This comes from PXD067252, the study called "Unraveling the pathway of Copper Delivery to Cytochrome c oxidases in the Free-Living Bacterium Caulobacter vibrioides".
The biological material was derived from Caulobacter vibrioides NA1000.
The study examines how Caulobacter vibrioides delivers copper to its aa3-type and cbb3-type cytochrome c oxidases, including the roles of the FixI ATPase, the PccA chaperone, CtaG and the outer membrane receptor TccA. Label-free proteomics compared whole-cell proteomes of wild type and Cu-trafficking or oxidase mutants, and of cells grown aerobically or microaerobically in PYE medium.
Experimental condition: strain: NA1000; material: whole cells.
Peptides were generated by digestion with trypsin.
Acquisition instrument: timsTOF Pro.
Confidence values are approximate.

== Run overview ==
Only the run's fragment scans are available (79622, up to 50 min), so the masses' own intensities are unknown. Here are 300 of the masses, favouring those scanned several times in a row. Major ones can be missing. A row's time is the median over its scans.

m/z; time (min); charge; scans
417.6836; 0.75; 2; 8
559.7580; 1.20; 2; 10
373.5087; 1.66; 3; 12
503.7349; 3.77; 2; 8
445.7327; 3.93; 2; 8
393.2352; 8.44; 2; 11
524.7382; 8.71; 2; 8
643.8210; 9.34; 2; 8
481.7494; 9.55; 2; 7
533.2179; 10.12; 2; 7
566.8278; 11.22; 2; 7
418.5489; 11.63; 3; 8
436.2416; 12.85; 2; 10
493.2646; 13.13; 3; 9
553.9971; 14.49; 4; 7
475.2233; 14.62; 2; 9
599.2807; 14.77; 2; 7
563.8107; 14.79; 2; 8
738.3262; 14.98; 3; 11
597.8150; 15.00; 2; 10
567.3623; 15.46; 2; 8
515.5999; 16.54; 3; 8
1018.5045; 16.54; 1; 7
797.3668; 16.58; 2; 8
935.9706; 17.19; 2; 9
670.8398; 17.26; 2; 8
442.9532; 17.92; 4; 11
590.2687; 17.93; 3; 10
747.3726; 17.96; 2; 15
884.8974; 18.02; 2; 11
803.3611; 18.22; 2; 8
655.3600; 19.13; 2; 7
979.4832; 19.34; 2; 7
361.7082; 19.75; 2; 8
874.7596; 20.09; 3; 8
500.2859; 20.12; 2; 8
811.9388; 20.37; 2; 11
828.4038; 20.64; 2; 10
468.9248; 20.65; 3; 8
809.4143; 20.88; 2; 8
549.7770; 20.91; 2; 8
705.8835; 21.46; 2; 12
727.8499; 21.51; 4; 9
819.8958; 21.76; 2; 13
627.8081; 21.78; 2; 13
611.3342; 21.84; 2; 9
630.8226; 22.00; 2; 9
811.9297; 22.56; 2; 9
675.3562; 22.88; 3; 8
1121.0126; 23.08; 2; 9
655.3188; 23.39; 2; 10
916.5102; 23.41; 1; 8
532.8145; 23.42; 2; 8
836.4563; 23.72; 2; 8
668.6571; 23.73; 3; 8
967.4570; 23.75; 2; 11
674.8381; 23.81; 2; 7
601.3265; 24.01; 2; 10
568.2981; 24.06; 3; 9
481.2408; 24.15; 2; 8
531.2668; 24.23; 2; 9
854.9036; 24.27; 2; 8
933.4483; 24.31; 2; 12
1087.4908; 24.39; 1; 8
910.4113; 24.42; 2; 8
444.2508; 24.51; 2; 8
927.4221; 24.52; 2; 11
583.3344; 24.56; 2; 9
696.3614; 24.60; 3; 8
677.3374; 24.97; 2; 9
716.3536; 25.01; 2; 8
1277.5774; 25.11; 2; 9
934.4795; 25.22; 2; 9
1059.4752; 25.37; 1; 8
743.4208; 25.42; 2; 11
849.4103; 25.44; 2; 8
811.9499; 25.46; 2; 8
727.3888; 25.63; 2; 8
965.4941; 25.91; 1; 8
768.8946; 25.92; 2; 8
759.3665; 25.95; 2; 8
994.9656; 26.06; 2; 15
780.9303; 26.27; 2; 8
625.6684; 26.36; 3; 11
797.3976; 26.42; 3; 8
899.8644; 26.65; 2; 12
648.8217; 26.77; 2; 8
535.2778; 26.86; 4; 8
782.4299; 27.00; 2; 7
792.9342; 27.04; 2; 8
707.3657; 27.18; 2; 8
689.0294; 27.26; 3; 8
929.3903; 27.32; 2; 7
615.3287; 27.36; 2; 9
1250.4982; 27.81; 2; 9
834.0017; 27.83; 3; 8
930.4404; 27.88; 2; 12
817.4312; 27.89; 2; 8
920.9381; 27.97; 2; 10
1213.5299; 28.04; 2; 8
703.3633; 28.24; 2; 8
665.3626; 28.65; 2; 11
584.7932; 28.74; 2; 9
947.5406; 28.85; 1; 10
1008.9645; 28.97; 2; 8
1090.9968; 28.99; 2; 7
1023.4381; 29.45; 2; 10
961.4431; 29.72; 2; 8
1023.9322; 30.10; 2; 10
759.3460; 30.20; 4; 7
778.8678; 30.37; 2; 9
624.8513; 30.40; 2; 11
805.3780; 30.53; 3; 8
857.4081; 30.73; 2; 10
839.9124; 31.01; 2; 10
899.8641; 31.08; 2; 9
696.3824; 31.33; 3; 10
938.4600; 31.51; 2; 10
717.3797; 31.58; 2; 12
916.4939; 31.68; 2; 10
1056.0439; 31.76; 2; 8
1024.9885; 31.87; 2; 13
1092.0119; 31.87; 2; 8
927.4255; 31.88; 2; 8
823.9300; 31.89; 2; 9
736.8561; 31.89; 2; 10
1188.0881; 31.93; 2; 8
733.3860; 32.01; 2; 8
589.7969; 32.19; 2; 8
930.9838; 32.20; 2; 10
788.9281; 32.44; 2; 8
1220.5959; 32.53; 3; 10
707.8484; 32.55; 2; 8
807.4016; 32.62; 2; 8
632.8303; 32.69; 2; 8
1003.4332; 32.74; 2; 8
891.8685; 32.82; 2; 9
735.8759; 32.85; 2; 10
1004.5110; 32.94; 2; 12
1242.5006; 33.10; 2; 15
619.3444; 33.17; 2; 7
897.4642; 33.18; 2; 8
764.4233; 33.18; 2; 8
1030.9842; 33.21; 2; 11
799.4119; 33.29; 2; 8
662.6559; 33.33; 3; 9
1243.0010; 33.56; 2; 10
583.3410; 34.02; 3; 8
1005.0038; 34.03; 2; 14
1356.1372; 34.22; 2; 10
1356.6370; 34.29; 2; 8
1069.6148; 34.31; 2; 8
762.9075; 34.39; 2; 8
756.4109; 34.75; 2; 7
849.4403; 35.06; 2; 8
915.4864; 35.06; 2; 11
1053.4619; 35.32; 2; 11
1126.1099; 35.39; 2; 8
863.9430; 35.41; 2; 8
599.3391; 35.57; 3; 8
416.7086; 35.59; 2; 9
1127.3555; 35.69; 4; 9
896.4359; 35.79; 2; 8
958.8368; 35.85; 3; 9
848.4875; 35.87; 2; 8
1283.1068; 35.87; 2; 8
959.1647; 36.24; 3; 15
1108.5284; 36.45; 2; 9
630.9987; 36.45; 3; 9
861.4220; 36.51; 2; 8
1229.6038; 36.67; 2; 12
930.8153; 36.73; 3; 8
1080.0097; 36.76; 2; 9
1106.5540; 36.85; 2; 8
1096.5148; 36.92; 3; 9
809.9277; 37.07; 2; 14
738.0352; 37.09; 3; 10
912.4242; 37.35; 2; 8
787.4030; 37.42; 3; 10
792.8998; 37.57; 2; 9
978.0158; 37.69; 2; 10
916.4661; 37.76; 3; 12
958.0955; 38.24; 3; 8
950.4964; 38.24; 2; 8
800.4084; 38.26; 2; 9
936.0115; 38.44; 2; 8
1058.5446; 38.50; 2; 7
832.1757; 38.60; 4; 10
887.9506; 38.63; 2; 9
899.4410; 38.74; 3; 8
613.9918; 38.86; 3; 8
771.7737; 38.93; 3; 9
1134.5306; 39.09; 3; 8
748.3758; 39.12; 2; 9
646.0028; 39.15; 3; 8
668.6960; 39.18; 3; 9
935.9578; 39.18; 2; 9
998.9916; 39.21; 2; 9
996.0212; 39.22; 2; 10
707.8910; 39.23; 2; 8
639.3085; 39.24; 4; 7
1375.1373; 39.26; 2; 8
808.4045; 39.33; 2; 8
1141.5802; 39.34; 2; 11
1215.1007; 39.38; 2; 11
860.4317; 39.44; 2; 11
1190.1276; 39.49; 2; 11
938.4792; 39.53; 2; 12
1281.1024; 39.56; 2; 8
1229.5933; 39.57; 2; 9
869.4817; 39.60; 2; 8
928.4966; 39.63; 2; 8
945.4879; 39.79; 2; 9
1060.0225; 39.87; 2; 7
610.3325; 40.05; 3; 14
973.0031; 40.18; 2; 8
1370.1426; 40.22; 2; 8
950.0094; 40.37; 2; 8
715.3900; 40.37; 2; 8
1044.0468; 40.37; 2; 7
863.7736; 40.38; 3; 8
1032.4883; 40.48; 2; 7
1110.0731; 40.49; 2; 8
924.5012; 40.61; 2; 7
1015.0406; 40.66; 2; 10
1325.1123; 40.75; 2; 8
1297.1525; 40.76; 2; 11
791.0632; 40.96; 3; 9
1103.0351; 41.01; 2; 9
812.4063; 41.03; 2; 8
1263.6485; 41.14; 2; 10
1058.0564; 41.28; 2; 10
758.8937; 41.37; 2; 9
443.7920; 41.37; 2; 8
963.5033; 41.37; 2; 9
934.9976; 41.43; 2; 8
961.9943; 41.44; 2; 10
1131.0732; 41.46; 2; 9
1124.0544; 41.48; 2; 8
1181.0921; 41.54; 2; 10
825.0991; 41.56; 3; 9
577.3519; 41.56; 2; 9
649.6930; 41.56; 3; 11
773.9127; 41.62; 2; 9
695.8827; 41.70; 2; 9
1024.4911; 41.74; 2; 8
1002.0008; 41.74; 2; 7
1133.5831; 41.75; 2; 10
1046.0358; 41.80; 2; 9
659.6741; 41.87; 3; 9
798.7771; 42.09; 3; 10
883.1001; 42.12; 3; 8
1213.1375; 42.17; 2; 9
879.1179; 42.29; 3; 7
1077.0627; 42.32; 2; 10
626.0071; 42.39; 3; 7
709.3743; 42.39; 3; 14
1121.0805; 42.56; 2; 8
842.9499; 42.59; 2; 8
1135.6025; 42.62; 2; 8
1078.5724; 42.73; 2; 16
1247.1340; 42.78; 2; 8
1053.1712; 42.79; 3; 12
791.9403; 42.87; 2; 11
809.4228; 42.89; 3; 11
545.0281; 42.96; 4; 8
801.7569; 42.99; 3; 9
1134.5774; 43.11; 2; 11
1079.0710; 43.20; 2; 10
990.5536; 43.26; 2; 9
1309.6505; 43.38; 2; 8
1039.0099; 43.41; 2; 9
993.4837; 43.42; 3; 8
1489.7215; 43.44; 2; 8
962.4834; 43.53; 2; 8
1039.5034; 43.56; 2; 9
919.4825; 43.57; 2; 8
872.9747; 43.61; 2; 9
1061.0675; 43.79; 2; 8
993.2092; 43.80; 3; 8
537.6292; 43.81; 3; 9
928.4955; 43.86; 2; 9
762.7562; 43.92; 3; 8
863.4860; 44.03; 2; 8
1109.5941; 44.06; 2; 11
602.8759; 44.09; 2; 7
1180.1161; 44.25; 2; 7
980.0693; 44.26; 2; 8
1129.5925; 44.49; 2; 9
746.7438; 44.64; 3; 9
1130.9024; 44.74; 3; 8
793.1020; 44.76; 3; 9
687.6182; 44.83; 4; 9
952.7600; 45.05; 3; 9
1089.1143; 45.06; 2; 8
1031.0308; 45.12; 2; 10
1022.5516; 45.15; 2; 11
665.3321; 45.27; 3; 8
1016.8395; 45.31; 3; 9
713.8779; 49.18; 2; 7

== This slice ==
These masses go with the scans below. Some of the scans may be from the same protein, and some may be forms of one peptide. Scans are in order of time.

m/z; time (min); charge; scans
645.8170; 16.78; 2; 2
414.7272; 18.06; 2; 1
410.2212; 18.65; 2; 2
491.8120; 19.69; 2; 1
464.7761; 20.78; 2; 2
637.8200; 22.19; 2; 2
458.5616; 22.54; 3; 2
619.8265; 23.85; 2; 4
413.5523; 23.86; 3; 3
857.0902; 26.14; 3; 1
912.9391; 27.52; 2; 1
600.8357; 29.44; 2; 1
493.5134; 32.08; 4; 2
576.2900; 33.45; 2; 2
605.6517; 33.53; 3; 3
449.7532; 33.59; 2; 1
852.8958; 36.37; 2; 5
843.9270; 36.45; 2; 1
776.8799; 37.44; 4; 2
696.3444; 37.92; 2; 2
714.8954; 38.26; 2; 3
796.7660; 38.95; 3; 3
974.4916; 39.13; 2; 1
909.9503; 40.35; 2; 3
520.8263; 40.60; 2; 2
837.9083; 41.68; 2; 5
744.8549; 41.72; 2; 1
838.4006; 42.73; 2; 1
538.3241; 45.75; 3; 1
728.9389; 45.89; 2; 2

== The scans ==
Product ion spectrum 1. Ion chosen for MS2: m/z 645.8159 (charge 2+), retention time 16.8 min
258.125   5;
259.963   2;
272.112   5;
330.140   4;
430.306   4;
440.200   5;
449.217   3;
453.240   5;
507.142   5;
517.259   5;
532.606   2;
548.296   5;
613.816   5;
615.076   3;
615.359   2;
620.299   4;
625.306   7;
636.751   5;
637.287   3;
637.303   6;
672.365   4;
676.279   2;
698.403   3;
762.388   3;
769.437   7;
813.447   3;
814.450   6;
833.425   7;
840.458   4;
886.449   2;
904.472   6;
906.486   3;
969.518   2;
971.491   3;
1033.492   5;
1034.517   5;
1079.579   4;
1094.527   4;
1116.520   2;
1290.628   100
Assignments: 615.359 (y5), 762.388 (y6 +M[Oxidation]), 833.425 (y7 +A), 904.472 (y8 +A), 1033.492 (y9 +E), 517.259 (y9²⁺), 258.125 (b2 +AW), 676.279 (b6), 769.437 (y7-CH4SO), 886.449 (y8-H2O), 969.518 (y9-CH4SO), 440.200 (b4-H2O), 613.816 (precursor-CH4SO²⁺), 637.303 (precursor-NH3²⁺), 1290.628 (precursor)
Match: AWEAAM[Oxidation]RPNTK (confidence 99%)
Source protein: O-succinylhomoserine sulfhydrylase (metZ, A0A0H3C9I9)

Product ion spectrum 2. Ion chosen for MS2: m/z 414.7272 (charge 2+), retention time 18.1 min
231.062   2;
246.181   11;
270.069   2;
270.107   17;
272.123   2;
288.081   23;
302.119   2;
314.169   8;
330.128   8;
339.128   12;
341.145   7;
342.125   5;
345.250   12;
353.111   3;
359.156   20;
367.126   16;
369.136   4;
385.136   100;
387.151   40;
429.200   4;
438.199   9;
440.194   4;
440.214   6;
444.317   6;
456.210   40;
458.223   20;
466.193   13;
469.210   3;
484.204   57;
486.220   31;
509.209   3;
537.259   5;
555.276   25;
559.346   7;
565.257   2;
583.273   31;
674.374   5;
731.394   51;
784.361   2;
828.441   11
Assignments: 246.181 (y2 +VK), 345.250 (y3 +V), 444.317 (y4 +V), 559.346 (y5 +D), 674.374 (y6 +D), 731.394 (y7 +G), 270.107 (b3 +PGD), 385.136 (b4 +D), 484.204 (b5 +V), 583.273 (b6 +V), 367.126 (b4-H2O), 466.193 (b5-H2O), 565.257 (b6-H2O), 456.210 (a5), 555.276 (a6), 828.441 (precursor), 231.062 (int DD), 288.081 (int GDD), 314.169 (int DVV), 330.128 (int DDV), 387.151 (int GDDV), 429.200 (int DDVV)
Match: PGDDVVVK (confidence 99%)
Source protein: Trigger factor (tig, B8GX17)

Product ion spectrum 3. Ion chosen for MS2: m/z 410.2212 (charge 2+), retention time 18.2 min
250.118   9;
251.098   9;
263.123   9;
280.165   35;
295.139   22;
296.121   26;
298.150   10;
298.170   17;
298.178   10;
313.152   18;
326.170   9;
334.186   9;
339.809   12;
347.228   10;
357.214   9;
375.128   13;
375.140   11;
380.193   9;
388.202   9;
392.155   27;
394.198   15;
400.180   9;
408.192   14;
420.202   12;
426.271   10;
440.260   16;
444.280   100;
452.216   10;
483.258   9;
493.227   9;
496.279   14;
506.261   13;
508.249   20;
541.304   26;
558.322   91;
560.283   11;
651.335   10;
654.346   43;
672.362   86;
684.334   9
Assignments: 347.228 (y3 +TVK), 444.280 (y4 +P), 558.322 (y5 +N), 672.362 (y6 +N), 426.271 (y4-H2O), 541.304 (y5-NH3), 654.346 (y6-H2O), 280.165 (int PTV-H2O), 295.139 (int NPT-H2O), 298.178 (int PTV), 313.152 (int NPT)
Match: FNNPTVK (confidence 99%)
Source protein: O-succinylhomoserine sulfhydrylase (metZ, A0A0H3C9I9)

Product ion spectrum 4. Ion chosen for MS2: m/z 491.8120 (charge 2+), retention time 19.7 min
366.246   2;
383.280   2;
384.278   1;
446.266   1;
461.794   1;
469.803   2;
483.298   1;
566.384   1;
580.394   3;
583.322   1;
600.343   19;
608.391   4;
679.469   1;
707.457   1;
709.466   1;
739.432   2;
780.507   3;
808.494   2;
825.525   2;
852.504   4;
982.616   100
Assignments: 446.266 (y4), 600.343 (y6 +PG), 383.280 (b3 +LLR), 608.391 (b6 +PGA), 707.457 (b7 +V), 808.494 (b8 +T), 583.322 (y6-NH3), 739.432 (y7-NH3), 852.504 (y8-NH3), 366.246 (b3-NH3), 580.394 (a6), 780.507 (a8), 483.298 (precursor-NH3²⁺), 982.616 (precursor)
Match: LLRPGAVTR (confidence 99%)
Source protein: Threonylcarbamoyl-AMP synthase (CCNA_03501, A0A0H3CDG1)

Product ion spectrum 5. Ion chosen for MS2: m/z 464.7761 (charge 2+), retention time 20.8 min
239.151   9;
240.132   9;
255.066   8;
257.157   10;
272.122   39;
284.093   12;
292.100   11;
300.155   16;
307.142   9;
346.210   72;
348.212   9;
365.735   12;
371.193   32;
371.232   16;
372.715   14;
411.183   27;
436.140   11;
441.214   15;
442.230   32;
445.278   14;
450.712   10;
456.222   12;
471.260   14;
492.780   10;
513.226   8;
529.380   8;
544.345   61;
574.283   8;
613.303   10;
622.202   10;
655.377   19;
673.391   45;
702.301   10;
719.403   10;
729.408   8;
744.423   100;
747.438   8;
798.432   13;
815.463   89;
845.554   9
Assignments: 346.210 (y3 +AQK), 445.278 (y4 +V), 544.345 (y5 +V), 673.391 (y6 +E), 744.423 (y7 +A), 372.715 (y7²⁺), 815.463 (y8 +A), 655.377 (y6-H2O), 798.432 (y8-NH3), 272.122 (int AAE), 300.155 (int AEV), 371.193 (int AAEV)
Match: IAAEVVAQK (confidence 99%)
Source protein: 1-deoxy-D-xylulose 5-phosphate reductoisomerase (dxr, B8GWR7)

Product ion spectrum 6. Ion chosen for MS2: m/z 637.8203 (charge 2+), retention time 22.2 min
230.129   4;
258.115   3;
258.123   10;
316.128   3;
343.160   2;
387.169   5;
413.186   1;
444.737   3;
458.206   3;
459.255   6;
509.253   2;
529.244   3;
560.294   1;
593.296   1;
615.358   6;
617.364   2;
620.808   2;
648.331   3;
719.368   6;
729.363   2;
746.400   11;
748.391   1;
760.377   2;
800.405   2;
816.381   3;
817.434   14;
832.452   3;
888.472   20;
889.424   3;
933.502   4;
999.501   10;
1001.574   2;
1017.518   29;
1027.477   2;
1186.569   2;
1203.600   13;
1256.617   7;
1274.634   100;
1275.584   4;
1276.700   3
Against scan 1, this peptide measures about 15.99 Da lighter. Recurring here: scan 1's b2 and y5. Moved by the same mass, divided by the ion's charge: scan 1's y6 to 746.400, y7 to 817.434, y8 to 888.472, y9 to 1017.518, y9²⁺ to 509.253.
Assignments: 459.255 (y4), 615.358 (y5 +R), 746.400 (y6 +M), 817.434 (y7 +A), 888.472 (y8 +A), 444.737 (y8²⁺), 1017.518 (y9 +E), 509.253 (y9²⁺), 1203.600 (y10 +W), 258.123 (b2 +AW), 387.169 (b3 +E), 458.206 (b4 +A), 529.244 (b5 +A), 816.381 (b7 +MR), 1027.477 (b9 +PN), 729.363 (y6-NH3), 800.405 (y7-NH3), 999.501 (y9-H2O), 1186.569 (y10-NH3), 593.296 (y10-H2O²⁺), 230.129 (a2), 1274.634 (precursor), 316.128 (int WE)
Match: AWEAAMRPNTK (confidence 99%)
Source protein: O-succinylhomoserine sulfhydrylase (metZ, A0A0H3C9I9)
Further peaks fit a co-eluting peptide: VNETLASGETVR [z=2] - 343.160 (b3), 648.331 (y6), 719.368 (y7), 832.452 (y8), 933.502 (y9)

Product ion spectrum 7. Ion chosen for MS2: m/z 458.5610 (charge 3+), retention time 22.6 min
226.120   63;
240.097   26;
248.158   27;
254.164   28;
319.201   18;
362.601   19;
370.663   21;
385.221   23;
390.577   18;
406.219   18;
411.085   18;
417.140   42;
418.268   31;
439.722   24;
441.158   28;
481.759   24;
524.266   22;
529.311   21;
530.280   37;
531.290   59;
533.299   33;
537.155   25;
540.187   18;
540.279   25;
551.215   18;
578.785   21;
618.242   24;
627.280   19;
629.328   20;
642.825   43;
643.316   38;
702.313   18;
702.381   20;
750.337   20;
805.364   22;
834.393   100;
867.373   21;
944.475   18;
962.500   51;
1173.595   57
Assignments: 248.158 (y2 +TK), 319.201 (y3 +A), 418.268 (y4 +V), 533.299 (y5 +D), 834.393 (y7 +DW), 962.500 (y8 +K), 481.759 (y8²⁺), 530.280 (y9²⁺ +P), 1173.595 (y10 +N), 540.279 (b5), 944.475 (y8-H2O), 578.785 (y10-NH3²⁺), 642.825 (y11-H2O²⁺), 643.316 (y11-NH3²⁺), 417.140 (int DWD)
Match: AENPKDWDVATK (confidence 99%)
Source protein: O-succinylhomoserine sulfhydrylase (metZ, A0A0H3C9I9)

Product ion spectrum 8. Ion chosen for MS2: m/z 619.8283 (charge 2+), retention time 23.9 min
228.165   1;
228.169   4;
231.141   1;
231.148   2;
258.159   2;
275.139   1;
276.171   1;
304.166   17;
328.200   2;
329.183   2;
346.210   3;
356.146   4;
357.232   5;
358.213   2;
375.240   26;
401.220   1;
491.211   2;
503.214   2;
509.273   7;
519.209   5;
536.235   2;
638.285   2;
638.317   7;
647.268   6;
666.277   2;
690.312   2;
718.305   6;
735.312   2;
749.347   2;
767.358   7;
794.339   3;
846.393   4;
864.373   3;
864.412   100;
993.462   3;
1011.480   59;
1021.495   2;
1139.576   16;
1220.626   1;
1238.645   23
Assignments: 346.210 (y3 +QAK), 509.273 (y4 +Y), 638.317 (y5 +E), 767.358 (y6 +E), 864.412 (y7 +P), 1011.480 (y8 +F), 1139.576 (y9 +K), 228.169 (b2 +VK), 375.240 (b3 +F), 1021.495 (b8), 328.200 (y3-H2O), 329.183 (y3-NH3), 749.347 (y6-H2O), 846.393 (y7-H2O), 993.462 (y8-H2O), 357.232 (b3-H2O), 358.213 (b3-NH3), 1238.645 (precursor), 276.171 (int KF), 356.146 (int PEE), 503.214 (int FPEE), 519.209 (int PEEY), 647.268 (int PEEYQ), 718.305 (int PEEYQA)
Match: VKFPEEYQAK (confidence 99%)
Source protein: Trigger factor (tig, B8GX17)

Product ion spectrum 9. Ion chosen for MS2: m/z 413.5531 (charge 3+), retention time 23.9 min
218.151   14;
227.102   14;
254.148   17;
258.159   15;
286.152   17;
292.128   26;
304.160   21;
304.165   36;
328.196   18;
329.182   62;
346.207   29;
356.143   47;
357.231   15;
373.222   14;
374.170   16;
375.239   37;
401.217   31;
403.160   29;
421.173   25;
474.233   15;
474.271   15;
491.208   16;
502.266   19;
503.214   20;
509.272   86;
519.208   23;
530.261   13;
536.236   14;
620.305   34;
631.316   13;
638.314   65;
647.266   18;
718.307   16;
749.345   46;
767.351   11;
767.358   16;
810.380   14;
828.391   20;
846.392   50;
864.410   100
The same neutral mass as scan 8, at another charge and at about the same time. Shared peaks include scan 8's b3, y3, y4, y5, y6 and y7.
Assignments: 218.151 (y2 +AK), 346.207 (y3 +Q), 509.272 (y4 +Y), 638.314 (y5 +E), 767.358 (y6 +E), 864.410 (y7 +P), 375.239 (b3 +VKF), 328.196 (y3-H2O), 329.182 (y3-NH3), 620.305 (y5-H2O), 749.345 (y6-H2O), 846.392 (y7-H2O), 357.231 (b3-H2O), 227.102 (int PE), 292.128 (int YQ), 356.143 (int PEE), 373.222 (int KFP), 374.170 (int FPE), 403.160 (int EYQ-H2O), 421.173 (int EYQ), 502.266 (int KFPE), 503.214 (int FPEE), 519.208 (int PEEY), 647.266 (int PEEYQ), 718.307 (int PEEYQA)
Match: VKFPEEYQAK (confidence 99%)
Source protein: Trigger factor (tig, B8GX17)

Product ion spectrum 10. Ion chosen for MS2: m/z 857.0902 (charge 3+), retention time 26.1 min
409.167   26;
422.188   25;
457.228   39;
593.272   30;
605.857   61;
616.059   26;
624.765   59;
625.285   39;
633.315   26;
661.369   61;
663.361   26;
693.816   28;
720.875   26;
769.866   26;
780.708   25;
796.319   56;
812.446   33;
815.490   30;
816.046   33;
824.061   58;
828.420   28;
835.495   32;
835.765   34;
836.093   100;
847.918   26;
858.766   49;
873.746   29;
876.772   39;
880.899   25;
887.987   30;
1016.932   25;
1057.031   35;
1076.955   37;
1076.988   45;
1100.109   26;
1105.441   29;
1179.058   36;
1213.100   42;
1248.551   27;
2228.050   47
Assignments: 1248.551 (y11), 624.765 (y11²⁺), 1057.031 (y19²⁺), 2228.050 (y20 +D), 1179.058 (y21²⁺ +E), 457.228 (b4), 812.446 (b7 +NKL), 661.369 (b12²⁺), 887.987 (b16²⁺), 835.765 (precursor-CH4SO³⁺)
Match: VLEDNKLRPAGQPELNPSSDM[Oxidation]DK (confidence 90%)
Source protein: Trigger factor (tig, B8GX17)

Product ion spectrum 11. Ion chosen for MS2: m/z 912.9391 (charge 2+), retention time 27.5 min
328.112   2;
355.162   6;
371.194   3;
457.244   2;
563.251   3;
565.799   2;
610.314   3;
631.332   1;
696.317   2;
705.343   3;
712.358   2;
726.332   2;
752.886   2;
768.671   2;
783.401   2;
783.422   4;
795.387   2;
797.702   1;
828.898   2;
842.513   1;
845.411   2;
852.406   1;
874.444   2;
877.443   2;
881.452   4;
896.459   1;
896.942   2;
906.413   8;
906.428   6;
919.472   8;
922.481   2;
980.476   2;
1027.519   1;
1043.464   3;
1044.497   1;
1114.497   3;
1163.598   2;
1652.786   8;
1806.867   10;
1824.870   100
Assignments: 906.413 (y8), 1043.464 (y9 +H), 1114.497 (y10 +A), 1652.786 (y15), 919.472 (b9), 1163.598 (y11-CH4SO), 705.343 (y13-NH3²⁺), 1824.870 (precursor)
Match: ATPEQAIAHPNWSM[Oxidation]GAK (confidence 90%)
Source protein: 1-deoxy-D-xylulose 5-phosphate reductoisomerase (dxr, B8GWR7)

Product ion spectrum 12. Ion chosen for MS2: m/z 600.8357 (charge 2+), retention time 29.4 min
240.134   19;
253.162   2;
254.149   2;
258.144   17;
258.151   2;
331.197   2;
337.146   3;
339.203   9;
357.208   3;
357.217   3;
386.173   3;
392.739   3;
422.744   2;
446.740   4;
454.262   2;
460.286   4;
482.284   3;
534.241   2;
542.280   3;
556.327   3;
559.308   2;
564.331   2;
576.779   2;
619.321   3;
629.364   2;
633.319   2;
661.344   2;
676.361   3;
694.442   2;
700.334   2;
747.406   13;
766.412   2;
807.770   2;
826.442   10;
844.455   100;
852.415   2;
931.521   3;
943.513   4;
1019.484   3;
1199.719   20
Assignments: 460.286 (y4), 676.361 (y6 +SE), 747.406 (y7 +A), 844.455 (y8 +P), 943.513 (y9 +V), 258.144 (b3 +GVT), 357.217 (b4 +V), 454.262 (b5 +P), 826.442 (y8-H2O), 240.134 (b3-H2O), 339.203 (b4-H2O)
Match: GVTVPASELATR (confidence 90%)
Source protein: Trigger factor (tig, B8GX17)

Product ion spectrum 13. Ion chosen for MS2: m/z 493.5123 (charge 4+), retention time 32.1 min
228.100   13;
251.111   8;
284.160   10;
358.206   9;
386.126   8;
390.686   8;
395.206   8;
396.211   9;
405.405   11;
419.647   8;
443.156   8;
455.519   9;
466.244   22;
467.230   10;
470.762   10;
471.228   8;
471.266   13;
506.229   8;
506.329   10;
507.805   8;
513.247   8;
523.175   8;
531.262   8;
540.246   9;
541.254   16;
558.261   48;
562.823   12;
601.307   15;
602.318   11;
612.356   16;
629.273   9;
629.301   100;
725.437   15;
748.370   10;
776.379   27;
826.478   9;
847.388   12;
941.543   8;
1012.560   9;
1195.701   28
Assignments: 612.356 (y5), 725.437 (y6 +I), 826.478 (y7 +T), 470.762 (y8²⁺ +N), 562.823 (y10²⁺ +LA), 1195.701 (y11 +A), 471.228 (b4), 558.261 (b5 +S), 629.301 (b6 +A), 776.379 (b7 +F), 540.246 (b5-H2O), 601.307 (a6), 748.370 (a7), 395.206 (int EHK), 466.244 (int AEHK)
Match: RQADSAFALANTIAEHKK (confidence 90%)
Source protein: O-succinylhomoserine sulfhydrylase (metZ, A0A0H3C9I9)

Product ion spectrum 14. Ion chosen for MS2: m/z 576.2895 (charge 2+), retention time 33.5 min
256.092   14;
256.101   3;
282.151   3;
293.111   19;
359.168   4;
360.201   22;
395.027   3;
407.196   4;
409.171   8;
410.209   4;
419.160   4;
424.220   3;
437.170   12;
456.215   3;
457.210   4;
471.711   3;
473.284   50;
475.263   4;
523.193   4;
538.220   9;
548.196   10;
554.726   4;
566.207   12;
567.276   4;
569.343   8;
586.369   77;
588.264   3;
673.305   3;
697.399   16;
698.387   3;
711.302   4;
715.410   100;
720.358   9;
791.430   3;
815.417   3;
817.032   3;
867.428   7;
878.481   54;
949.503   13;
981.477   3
Assignments: 360.201 (y3 +QGR), 473.284 (y4 +L), 586.369 (y5 +I), 715.410 (y6 +E), 878.481 (y7 +Y), 949.503 (y8 +A), 475.263 (y8²⁺), 437.170 (b4), 566.207 (b5 +E), 569.343 (y5-NH3), 697.399 (y6-H2O), 698.387 (y6-NH3), 256.092 (b3-H2O), 419.160 (b4-H2O), 548.196 (b5-H2O), 409.171 (a4), 538.220 (a5), 567.276 (precursor-H2O²⁺)
Match: DSAYEILQGR (confidence 99%)
Source protein: HerA helicase-related ATPase (CCNA_00088, A0A0H3C2P9)

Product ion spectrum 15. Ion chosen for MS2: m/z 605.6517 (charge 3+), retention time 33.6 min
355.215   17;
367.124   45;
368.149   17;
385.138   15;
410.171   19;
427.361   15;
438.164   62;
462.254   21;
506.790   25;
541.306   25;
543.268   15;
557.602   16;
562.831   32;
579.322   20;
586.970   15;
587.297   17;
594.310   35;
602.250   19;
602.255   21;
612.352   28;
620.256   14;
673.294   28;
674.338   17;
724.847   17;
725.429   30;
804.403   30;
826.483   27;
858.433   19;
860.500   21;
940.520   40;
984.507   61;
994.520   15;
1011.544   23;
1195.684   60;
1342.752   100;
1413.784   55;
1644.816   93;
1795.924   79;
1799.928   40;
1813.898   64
Compared with scan 13, the neutral mass is about 156.09 Da lighter. The peaks in common include scan 13's y5, y6, y7, y10²⁺ and y11.
Assignments: 541.306 (y4), 612.352 (y5 +A), 725.429 (y6 +I), 826.483 (y7 +T), 940.520 (y8 +N), 1011.544 (y9 +A), 562.831 (y10²⁺ +L), 1195.684 (y11 +A), 1342.752 (y12 +F), 1413.784 (y13 +A), 620.256 (b6), 804.403 (b8 +AL), 462.254 (y8-NH3²⁺), 994.520 (y9-NH3), 385.138 (b4-NH3), 602.255 (b6-H2O), 673.294 (b7-H2O)
Match: QADSAFALANTIAEHKK (confidence 99%)
Source protein: O-succinylhomoserine sulfhydrylase (metZ, A0A0H3C9I9)

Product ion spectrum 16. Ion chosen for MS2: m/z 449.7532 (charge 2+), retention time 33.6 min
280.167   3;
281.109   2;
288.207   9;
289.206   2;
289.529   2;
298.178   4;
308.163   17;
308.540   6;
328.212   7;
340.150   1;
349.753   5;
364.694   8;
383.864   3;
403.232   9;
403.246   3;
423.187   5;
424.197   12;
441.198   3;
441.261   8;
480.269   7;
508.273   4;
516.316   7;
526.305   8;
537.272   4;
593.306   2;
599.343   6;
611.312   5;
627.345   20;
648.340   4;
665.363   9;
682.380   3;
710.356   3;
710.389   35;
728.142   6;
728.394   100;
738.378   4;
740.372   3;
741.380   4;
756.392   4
Assignments: 288.207 (y2 +LR), 403.232 (y3 +D), 516.316 (y4 +L), 599.343 (y5 +T[Dehydrated]), 728.394 (y6 +E), 364.694 (y6²⁺), 611.312 (b6), 710.389 (y6-H2O), 441.198 (int ET[Dehydrated]LD)
Match: GLET[Dehydrated]LDLR (confidence 85%)
Source protein: O-succinylhomoserine sulfhydrylase (metZ, A0A0H3C9I9)

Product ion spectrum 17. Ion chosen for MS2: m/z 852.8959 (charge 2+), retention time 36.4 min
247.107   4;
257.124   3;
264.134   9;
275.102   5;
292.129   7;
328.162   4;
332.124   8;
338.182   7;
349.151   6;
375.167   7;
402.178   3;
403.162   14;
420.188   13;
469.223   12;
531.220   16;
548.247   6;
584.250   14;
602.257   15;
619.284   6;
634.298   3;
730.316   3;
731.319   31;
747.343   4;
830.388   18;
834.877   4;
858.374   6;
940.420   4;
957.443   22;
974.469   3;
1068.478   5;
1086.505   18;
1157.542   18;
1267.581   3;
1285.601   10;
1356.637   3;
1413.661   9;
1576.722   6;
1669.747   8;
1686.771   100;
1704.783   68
Assignments: 338.182 (y2 +YR), 469.223 (y3 +M), 584.250 (y4 +D), 731.319 (y5 +F), 830.388 (y6 +V), 1086.505 (y8 +QQ), 1157.542 (y9 +A), 1285.601 (y10 +Q), 1356.637 (y11 +A), 1413.661 (y12 +G), 1576.722 (y13 +Y), 292.129 (b2 +QY), 349.151 (b3 +G), 420.188 (b4 +A), 548.247 (b5 +Q), 619.284 (b6 +A), 747.343 (b7 +Q), 974.469 (b9 +QV), 1267.581 (y10-H2O), 634.298 (y10-H2O²⁺), 275.102 (b2-NH3), 332.124 (b3-NH3), 402.178 (b4-H2O), 403.162 (b4-NH3), 531.220 (b5-NH3), 602.257 (b6-NH3), 730.316 (b7-NH3), 858.374 (b8-NH3), 957.443 (b9-NH3), 264.134 (a2), 1704.783 (precursor), 257.124 (int QQ), 328.162 (int QAQ)
Match: QYGAQAQQVFDMYR (confidence 99%)
Source protein: Trigger factor (tig, B8GX17)

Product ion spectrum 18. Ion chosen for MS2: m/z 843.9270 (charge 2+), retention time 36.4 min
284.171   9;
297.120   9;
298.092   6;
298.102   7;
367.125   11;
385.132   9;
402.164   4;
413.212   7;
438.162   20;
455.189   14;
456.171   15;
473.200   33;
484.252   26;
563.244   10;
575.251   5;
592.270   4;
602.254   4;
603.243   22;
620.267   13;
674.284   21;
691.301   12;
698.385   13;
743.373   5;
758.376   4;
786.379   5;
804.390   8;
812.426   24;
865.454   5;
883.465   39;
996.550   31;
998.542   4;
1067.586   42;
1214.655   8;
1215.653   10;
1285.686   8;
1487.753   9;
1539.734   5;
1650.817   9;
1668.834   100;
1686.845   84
Relative to scan 15, the neutral mass is about 128.09 Da lighter. The peaks in common include that scan's b6 and b8. Shifted by that mass: scan 15's y4 to 413.212 (y3 here), y5 to 484.252 (y4 here), y7 to 698.385 (y6 here), y8 to 812.426 (y7 here), y9 to 883.465 (y8 here).
Assignments: 284.171 (y2 +HK), 413.212 (y3 +E), 484.252 (y4 +A), 698.385 (y6 +TI), 812.426 (y7 +N), 883.465 (y8 +A), 996.550 (y9 +L), 1067.586 (y10 +A), 1214.655 (y11 +F), 1285.686 (y12 +A), 1487.753 (y14 +DS), 402.164 (b4), 473.200 (b5 +A), 620.267 (b6 +F), 691.301 (b7 +A), 804.390 (b8 +L), 865.454 (y8-H2O), 297.120 (b3-H2O), 298.102 (b3-NH3), 385.132 (b4-NH3), 455.189 (b5-H2O), 456.171 (b5-NH3), 602.254 (b6-H2O), 603.243 (b6-NH3), 674.284 (b7-NH3), 786.379 (b8-H2O), 592.270 (a6), 1686.845 (precursor), 1215.653 (y11+i)
Match: QADSAFALANTIAEHK (confidence 99%)
Source protein: O-succinylhomoserine sulfhydrylase (metZ, A0A0H3C9I9)

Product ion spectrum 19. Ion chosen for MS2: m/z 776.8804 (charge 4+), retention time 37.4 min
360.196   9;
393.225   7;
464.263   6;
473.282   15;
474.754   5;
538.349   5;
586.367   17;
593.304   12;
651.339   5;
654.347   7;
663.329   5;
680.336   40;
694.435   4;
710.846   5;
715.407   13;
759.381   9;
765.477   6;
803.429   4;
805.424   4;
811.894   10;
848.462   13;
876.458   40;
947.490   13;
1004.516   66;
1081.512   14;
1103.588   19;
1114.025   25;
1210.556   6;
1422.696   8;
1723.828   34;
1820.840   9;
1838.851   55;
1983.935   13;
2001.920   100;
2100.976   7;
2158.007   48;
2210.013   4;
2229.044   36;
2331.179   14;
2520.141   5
Compared with scan 14, the neutral mass is about 1952.93 Da heavier. Recurring here: that scan's y3, y4, y5 and y6.
Assignments: 360.196 (y3 +QGR), 473.282 (y4 +L), 586.367 (y5 +I), 715.407 (y6 +E), 1422.696 (y12), 811.894 (y14²⁺ +AE), 1723.828 (y15 +T), 1838.851 (y16 +D), 2001.920 (y17 +Y), 2100.976 (y18 +V), 2158.007 (y19 +G), 2229.044 (y20 +A), 393.225 (b4), 464.263 (b5 +A), 593.304 (b6 +E), 680.336 (b7 +S), 876.458 (b9 +PV), 947.490 (b10 +A), 1004.516 (b11 +G), 1103.588 (b12 +V), 1114.025 (b22²⁺), 1820.840 (y16-H2O), 759.381 (b8-H2O), 2210.013 (b22-NH3), 848.462 (a9)
Match: AALHAESPVAGVYDTAEDRDSAYEILQGR (confidence 99%)
Source protein: HerA helicase-related ATPase (CCNA_00088, A0A0H3C2P9)

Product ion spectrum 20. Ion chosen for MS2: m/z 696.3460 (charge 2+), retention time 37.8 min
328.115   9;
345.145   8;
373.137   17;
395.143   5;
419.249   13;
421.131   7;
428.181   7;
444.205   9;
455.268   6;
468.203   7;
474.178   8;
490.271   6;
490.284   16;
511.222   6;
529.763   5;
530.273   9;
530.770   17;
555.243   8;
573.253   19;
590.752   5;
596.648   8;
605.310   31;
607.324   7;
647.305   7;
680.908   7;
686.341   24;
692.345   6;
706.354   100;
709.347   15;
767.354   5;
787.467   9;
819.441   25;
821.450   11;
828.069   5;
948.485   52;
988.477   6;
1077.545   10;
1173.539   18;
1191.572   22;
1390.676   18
Assignments: 419.249 (y3 +IMR), 490.284 (y4 +A), 605.310 (y5 +D), 706.354 (y6 +T), 819.441 (y7 +L), 948.485 (y8 +E), 1191.572 (y10 +DQ), 444.205 (b4), 573.253 (b5 +E), 686.341 (b6 +L), 529.763 (y9-H2O²⁺), 1173.539 (y10-H2O), 555.243 (b5-H2O), 345.145 (int TDQ), 373.137 (int DQE)
Match: VTDQELTDAIMR (confidence 99%)
Source protein: Trigger factor (tig, B8GX17)

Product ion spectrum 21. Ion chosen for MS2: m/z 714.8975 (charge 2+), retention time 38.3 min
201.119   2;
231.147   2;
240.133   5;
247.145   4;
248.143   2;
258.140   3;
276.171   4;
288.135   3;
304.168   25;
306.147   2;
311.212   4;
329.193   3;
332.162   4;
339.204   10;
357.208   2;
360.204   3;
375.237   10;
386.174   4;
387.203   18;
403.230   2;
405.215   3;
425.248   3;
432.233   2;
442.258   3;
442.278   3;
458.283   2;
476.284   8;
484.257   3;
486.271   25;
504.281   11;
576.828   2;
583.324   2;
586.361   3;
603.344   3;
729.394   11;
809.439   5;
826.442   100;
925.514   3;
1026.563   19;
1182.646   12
Assignments: 329.193 (y3 +AT[Dehydrated]R), 442.278 (y4 +L), 729.394 (y7 +ASE), 826.442 (y8 +P), 925.514 (y9 +V), 1026.563 (y10 +T), 1182.646 (y12 +GV), 247.145 (b2 +VF), 304.168 (b3 +G), 403.230 (b4 +V), 504.281 (b5 +T), 603.344 (b6 +V), 425.248 (y4-NH3), 405.215 (y8-NH3²⁺), 583.324 (y12-NH3²⁺), 486.271 (b5-H2O), 276.171 (a3), 375.237 (a4), 476.284 (a5)
Match: VFGVTVPASELAT[Dehydrated]R (confidence 80%)
Source protein: Trigger factor (tig, B8GX17), if the peptide is right

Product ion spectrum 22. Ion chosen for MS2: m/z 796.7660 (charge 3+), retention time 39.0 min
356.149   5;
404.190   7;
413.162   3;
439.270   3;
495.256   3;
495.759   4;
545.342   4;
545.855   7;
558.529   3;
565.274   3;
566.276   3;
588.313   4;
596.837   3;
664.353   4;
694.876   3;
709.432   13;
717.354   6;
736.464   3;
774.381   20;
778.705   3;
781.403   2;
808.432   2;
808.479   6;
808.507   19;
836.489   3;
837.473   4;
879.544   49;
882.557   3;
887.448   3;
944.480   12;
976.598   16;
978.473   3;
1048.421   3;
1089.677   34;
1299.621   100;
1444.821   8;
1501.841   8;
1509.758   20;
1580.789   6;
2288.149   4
Assignments: 404.190 (y3 +NDR), 588.313 (y5 +AI), 717.354 (y6 +E), 774.381 (y7 +G), 944.480 (y9 +GL), 1299.621 (y12 +PEE), 1509.758 (y14 +PI), 1580.789 (y15 +A), 709.432 (b7), 808.507 (b8 +V), 879.544 (b9 +A), 976.598 (b10 +P), 1089.677 (b11 +I), 545.342 (b11²⁺), 1444.821 (b14 +PEE), 1501.841 (b15 +G), 356.149 (int PEE)
Match: IRPSAIAVAPIPEEGLGEAINDR (confidence 99%)
Source protein: Threonylcarbamoyl-AMP synthase (CCNA_03501, A0A0H3CDG1)

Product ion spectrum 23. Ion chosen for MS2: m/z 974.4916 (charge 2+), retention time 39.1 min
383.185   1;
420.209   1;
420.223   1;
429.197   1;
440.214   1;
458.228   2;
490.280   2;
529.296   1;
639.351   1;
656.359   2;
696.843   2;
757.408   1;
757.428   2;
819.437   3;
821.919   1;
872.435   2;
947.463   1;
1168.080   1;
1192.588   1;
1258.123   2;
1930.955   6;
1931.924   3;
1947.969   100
Assignments: 490.280 (y4), 819.437 (y7 +LTD), 458.228 (b4), 656.359 (b6 +VV), 757.408 (b7 +T), 872.435 (b8 +D), 821.919 (b15²⁺), 440.214 (b4-H2O), 1947.969 (precursor)
Match: KN[Deamidated]DVVVTDQELTDAIMR (confidence 80%)
Source protein: Trigger factor (tig, B8GX17), if the peptide is right

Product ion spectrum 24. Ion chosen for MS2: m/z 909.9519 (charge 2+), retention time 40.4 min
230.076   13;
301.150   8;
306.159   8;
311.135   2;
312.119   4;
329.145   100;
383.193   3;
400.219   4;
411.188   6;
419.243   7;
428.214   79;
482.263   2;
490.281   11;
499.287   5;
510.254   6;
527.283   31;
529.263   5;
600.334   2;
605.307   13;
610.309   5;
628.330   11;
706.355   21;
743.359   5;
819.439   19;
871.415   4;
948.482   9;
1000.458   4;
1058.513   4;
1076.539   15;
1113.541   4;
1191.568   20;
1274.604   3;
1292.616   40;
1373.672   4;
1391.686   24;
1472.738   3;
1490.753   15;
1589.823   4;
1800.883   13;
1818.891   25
Against scan 20, this peptide measures about 427.21 Da heavier. Recurring here: that scan's y3, y4, y5, y6, y7, y8 and y10. Moved by the same mass: scan 20's b4 to 871.415 (b8 here), b5 to 1000.458 (b9 here), b6 to 1113.541 (b10 here).
Assignments: 306.159 (y2 +MR), 419.243 (y3 +I), 490.281 (y4 +A), 605.307 (y5 +D), 706.355 (y6 +T), 819.439 (y7 +L), 948.482 (y8 +E), 1076.539 (y9 +Q), 1191.568 (y10 +D), 1292.616 (y11 +T), 1391.686 (y12 +V), 1490.753 (y13 +V), 1589.823 (y14 +V), 230.076 (b2 +ND), 329.145 (b3 +V), 428.214 (b4 +V), 527.283 (b5 +V), 628.330 (b6 +T), 743.359 (b7 +D), 871.415 (b8 +Q), 1000.458 (b9 +E), 1113.541 (b10 +L), 1274.604 (y11-H2O), 1373.672 (y12-H2O), 1472.738 (y13-H2O), 311.135 (b3-H2O), 312.119 (b3-NH3), 411.188 (b4-NH3), 510.254 (b5-NH3), 301.150 (a3), 400.219 (a4), 499.287 (a5), 600.334 (a6), 1818.891 (precursor)
Match: NDVVVTDQELTDAIMR (confidence 99%)
Source protein: Trigger factor (tig, B8GX17)

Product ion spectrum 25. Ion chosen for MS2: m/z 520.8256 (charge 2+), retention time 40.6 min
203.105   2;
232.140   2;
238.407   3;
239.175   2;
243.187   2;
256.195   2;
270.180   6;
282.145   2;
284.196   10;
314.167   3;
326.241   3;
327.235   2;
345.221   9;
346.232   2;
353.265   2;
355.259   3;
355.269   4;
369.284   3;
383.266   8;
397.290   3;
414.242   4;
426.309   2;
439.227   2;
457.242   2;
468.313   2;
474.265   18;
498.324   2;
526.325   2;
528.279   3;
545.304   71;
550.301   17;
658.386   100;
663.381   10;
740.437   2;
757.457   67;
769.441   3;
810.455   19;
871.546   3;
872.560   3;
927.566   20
Assignments: 232.140 (y2 +GR), 345.221 (y3 +I), 474.265 (y4 +E), 545.304 (y5 +A), 658.386 (y6 +L), 757.457 (y7 +V), 927.566 (y9 +GL), 284.196 (b3 +LGL), 383.266 (b4 +V), 457.242 (y4-NH3), 528.279 (y5-NH3), 740.437 (y7-NH3), 355.269 (a4), 270.180 (int GLV), 326.241 (int LVL)
Match: LGLVLAEIGR (confidence 99%)
Source protein: Trigger factor (tig, B8GX17)

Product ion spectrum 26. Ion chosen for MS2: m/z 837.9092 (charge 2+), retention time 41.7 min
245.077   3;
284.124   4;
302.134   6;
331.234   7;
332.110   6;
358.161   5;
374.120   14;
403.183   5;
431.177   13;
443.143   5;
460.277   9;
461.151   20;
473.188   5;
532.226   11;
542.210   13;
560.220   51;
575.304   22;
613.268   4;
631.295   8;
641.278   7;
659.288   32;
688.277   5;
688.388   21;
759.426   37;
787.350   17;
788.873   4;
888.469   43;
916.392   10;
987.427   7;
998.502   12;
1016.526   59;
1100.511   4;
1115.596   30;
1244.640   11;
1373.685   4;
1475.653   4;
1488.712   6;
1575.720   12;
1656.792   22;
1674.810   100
Assignments: 331.234 (y3 +LAK), 460.277 (y4 +E), 575.304 (y5 +D), 688.388 (y6 +L), 759.426 (y7 +A), 888.469 (y8 +E), 1016.526 (y9 +Q), 1115.596 (y10 +V), 1244.640 (y11 +E), 1373.685 (y12 +E), 1488.712 (y13 +D), 302.134 (b3 +VSD), 431.177 (b4 +E), 560.220 (b5 +E), 659.288 (b6 +V), 787.350 (b7 +Q), 916.392 (b8 +E), 987.427 (b9 +A), 1100.511 (b10 +L), 284.124 (b3-H2O), 542.210 (b5-H2O), 641.278 (b6-H2O), 403.183 (a4), 532.226 (a5), 631.295 (a6), 1674.810 (precursor), 245.077 (int DE), 332.110 (int SDE), 358.161 (int EEV), 374.120 (int DEE), 461.151 (int SDEE), 473.188 (int DEEV)
Match: VSDEEVQEALDELAK (confidence 99%)
Source protein: Trigger factor (tig, B8GX17)

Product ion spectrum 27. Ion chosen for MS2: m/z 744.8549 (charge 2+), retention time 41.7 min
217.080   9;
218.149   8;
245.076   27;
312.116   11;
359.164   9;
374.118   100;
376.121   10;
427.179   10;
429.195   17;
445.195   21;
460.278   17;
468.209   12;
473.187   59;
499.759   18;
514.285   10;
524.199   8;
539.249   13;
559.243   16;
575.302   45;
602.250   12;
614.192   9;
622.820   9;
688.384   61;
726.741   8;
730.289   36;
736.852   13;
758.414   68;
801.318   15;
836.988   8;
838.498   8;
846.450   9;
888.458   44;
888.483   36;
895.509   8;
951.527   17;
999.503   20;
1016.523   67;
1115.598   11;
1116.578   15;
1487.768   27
Compared with scan 26, the neutral mass is about 186.11 Da lighter. The peaks in common include that scan's y4, y5, y6, y8, y9 and y10. Moved by the same mass: scan 26's b4 to 245.076 (b2 here), b5 to 374.118 (b3 here), b6 to 473.187 (b4 here), b8 to 730.289 (b6 here), b9 to 801.318 (b7 here).
Assignments: 218.149 (y2 +AK), 460.278 (y4 +EL), 575.302 (y5 +D), 688.384 (y6 +L), 888.458 (y8 +EA), 1016.523 (y9 +Q), 1115.598 (y10 +V), 622.820 (y11²⁺ +E), 245.076 (b2 +DE), 374.118 (b3 +E), 473.187 (b4 +V), 730.289 (b6 +QE), 801.318 (b7 +A), 999.503 (y9-NH3), 499.759 (y9-H2O²⁺), 217.080 (a2), 429.195 (int EALD)
Match: DEEVQEALDELAK (confidence 99%)
Source protein: Trigger factor (tig, B8GX17)

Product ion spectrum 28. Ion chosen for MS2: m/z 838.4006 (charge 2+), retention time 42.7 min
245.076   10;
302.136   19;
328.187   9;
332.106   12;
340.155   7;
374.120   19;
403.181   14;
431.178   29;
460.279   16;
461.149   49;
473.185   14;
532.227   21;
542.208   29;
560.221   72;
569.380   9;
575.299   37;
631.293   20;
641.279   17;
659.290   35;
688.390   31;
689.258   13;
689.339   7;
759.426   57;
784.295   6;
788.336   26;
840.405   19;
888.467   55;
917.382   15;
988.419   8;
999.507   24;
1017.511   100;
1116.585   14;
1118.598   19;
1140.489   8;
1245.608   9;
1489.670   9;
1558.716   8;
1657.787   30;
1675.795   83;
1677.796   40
Against scan 26, the neutral mass is about 0.98 Da heavier. Recurring here: scan 26's b4, b5, b6, y4, y5, y6, y7 and y8. Shifted by that mass: scan 26's b7 to 788.336, b8 to 917.382, b9 to 988.419, y9 to 1017.511, y10 to 1116.585.
Assignments: 460.279 (y4), 575.299 (y5 +D), 688.390 (y6 +L), 759.426 (y7 +A), 888.467 (y8 +E), 1017.511 (y9 +Q[Deamidated]), 1116.585 (y10 +V), 1245.608 (y11 +E), 1489.670 (y13 +DE), 302.136 (b3 +VSD), 431.178 (b4 +E), 560.221 (b5 +E), 659.290 (b6 +V), 788.336 (b7 +Q[Deamidated]), 917.382 (b8 +E), 988.419 (b9 +A), 999.507 (y9-H2O), 1558.716 (y14-H2O), 542.208 (b5-H2O), 641.279 (b6-H2O), 403.181 (a4), 532.227 (a5), 631.293 (a6), 1675.795 (precursor), 245.076 (int DE), 374.120 (int DEE), 461.149 (int SDEE)
Match: VSDEEVQ[Deamidated]EALDELAK (confidence 99%)
Source protein: Trigger factor (tig, B8GX17)

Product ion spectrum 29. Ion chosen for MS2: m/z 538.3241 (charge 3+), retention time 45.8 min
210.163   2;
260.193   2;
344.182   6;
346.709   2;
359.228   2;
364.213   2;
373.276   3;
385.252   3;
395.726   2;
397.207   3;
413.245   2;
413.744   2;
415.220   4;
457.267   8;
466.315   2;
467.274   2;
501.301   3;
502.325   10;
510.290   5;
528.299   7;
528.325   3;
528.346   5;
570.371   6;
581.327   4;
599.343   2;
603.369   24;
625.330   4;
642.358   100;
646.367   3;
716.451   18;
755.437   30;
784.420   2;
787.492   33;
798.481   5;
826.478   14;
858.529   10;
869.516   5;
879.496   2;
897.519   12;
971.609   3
Assignments: 260.193 (y2 +LK), 373.276 (y3 +L), 502.325 (y4 +E), 603.369 (y5 +T), 716.451 (y6 +L), 787.492 (y7 +A), 858.529 (y8 +A), 971.609 (y9 +L), 642.358 (b6), 755.437 (b7 +L), 826.478 (b8 +A), 413.744 (b8²⁺), 897.519 (b9 +A), 625.330 (b6-NH3), 879.496 (b9-H2O), 798.481 (a8), 869.516 (a9), 344.182 (int LTE), 415.220 (int ALTE), 457.267 (int LTEL)
Match: RLGLSDLAALTELLK (confidence 99%)
Source protein: Trigger factor (tig, B8GX17)

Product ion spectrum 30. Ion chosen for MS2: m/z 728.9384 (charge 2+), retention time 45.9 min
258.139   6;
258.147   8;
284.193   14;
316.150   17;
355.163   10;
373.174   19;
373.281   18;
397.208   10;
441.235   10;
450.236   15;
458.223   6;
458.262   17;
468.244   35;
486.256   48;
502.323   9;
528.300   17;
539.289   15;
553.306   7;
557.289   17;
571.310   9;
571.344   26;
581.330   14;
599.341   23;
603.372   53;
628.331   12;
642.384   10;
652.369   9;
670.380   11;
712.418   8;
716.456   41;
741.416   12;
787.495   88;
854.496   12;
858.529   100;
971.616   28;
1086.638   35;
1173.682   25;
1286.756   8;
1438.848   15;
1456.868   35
Relative to scan 29, the neutral mass is about 156.09 Da lighter. Shared peaks include scan 29's y3, y4, y5, y6, y7, y8 and y9. Shifted by that mass: scan 29's b7 to 599.341 (b6 here), b8 to 670.380 (b7 here), b9 to 741.416 (b8 here).
Assignments: 373.281 (y3 +LLK), 502.323 (y4 +E), 603.372 (y5 +T), 716.456 (y6 +L), 787.495 (y7 +A), 858.529 (y8 +A), 971.616 (y9 +L), 1086.638 (y10 +D), 1173.682 (y11 +S), 1286.756 (y12 +L), 284.193 (b3 +LGL), 486.256 (b5 +SD), 599.341 (b6 +L), 670.380 (b7 +A), 741.416 (b8 +A), 854.496 (b9 +L), 468.244 (b5-H2O), 581.330 (b6-H2O), 652.369 (b7-H2O), 458.262 (a5), 571.344 (a6), 642.384 (a7), 1456.868 (precursor), 316.150 (int LSD), 373.174 (int GLSD)
Match: LGLSDLAALTELLK (confidence 99%)
Source protein: Trigger factor (tig, B8GX17)

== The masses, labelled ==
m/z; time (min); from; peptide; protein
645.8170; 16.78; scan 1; AWEAAM[Oxidation]RPNTK; metZ
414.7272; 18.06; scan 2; PGDDVVVK; tig
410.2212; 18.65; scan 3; FNNPTVK; metZ
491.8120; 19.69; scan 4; LLRPGAVTR; Threonylcarbamoyl-AMP synthase (A0A0H3CDG1)
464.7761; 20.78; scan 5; IAAEVVAQK; dxr
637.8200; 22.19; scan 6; AWEAAMRPNTK; metZ
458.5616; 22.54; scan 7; AENPKDWDVATK; metZ
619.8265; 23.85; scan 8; VKFPEEYQAK; tig
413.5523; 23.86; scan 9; VKFPEEYQAK; tig
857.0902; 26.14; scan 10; VLEDNKLRPAGQPELNPSSDM[Oxidation]DK; tig
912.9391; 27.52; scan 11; ATPEQAIAHPNWSM[Oxidation]GAK; dxr
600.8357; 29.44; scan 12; GVTVPASELATR; tig
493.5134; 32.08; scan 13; RQADSAFALANTIAEHKK; metZ
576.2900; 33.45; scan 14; DSAYEILQGR; HerA helicase-related ATPase (A0A0H3C2P9)
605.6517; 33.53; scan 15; QADSAFALANTIAEHKK; metZ
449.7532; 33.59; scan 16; GLET[Dehydrated]LDLR; metZ
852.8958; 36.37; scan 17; QYGAQAQQVFDMYR; tig
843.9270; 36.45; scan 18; QADSAFALANTIAEHK; metZ
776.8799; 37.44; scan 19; AALHAESPVAGVYDTAEDRDSAYEILQGR; HerA helicase-related ATPase (A0A0H3C2P9)
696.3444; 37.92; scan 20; VTDQELTDAIMR; tig
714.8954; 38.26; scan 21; VFGVTVPASELAT[Dehydrated]R (uncertain); tig, if the peptide is right
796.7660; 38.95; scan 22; IRPSAIAVAPIPEEGLGEAINDR; Threonylcarbamoyl-AMP synthase (A0A0H3CDG1)
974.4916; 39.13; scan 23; KN[Deamidated]DVVVTDQELTDAIMR (uncertain); tig, if the peptide is right
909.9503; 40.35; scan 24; NDVVVTDQELTDAIMR; tig
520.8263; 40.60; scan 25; LGLVLAEIGR; tig
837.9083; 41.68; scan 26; VSDEEVQEALDELAK; tig
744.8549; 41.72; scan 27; DEEVQEALDELAK; tig
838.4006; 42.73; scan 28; VSDEEVQ[Deamidated]EALDELAK; tig
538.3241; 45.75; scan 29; RLGLSDLAALTELLK; tig
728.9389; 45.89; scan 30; LGLSDLAALTELLK; tig

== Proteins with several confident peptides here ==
- Scans 1, 3, 6, 7, 13, 15, 16 and 18: 7 peptides of O-succinylhomoserine sulfhydrylase (metZ, A0A0H3C9I9). These scans cover residues 2-13, 61-67, 141-151, 256-263 and 266-283 of its 394 residues.
- Scans 2, 8, 9, 10, 12, 17, 20, 24, 25, 26, 27, 28, 29 and 30: 12 peptides of Trigger factor (tig, B8GX17). These scans cover residues 16-27, 78-100, 137-151, 215-232, 263-277, 359-368, 370-385 and 389-402 of its 452 residues. Scans 21 and 23 may belong here too.
- Scans 4 and 22: 2 peptides of Threonylcarbamoyl-AMP synthase (CCNA_03501, A0A0H3CDG1). These scans cover residues 201-209 and 294-316 of its 325 residues.
- Scans 5 and 11: 2 peptides of 1-deoxy-D-xylulose 5-phosphate reductoisomerase (dxr, B8GWR7). These scans cover residues 194-210 and 387-395 of its 399 residues.
- Scans 14 and 19: 2 peptides of HerA helicase-related ATPase (CCNA_00088, A0A0H3C2P9). These scans cover residues 399-427 of its 514 residues.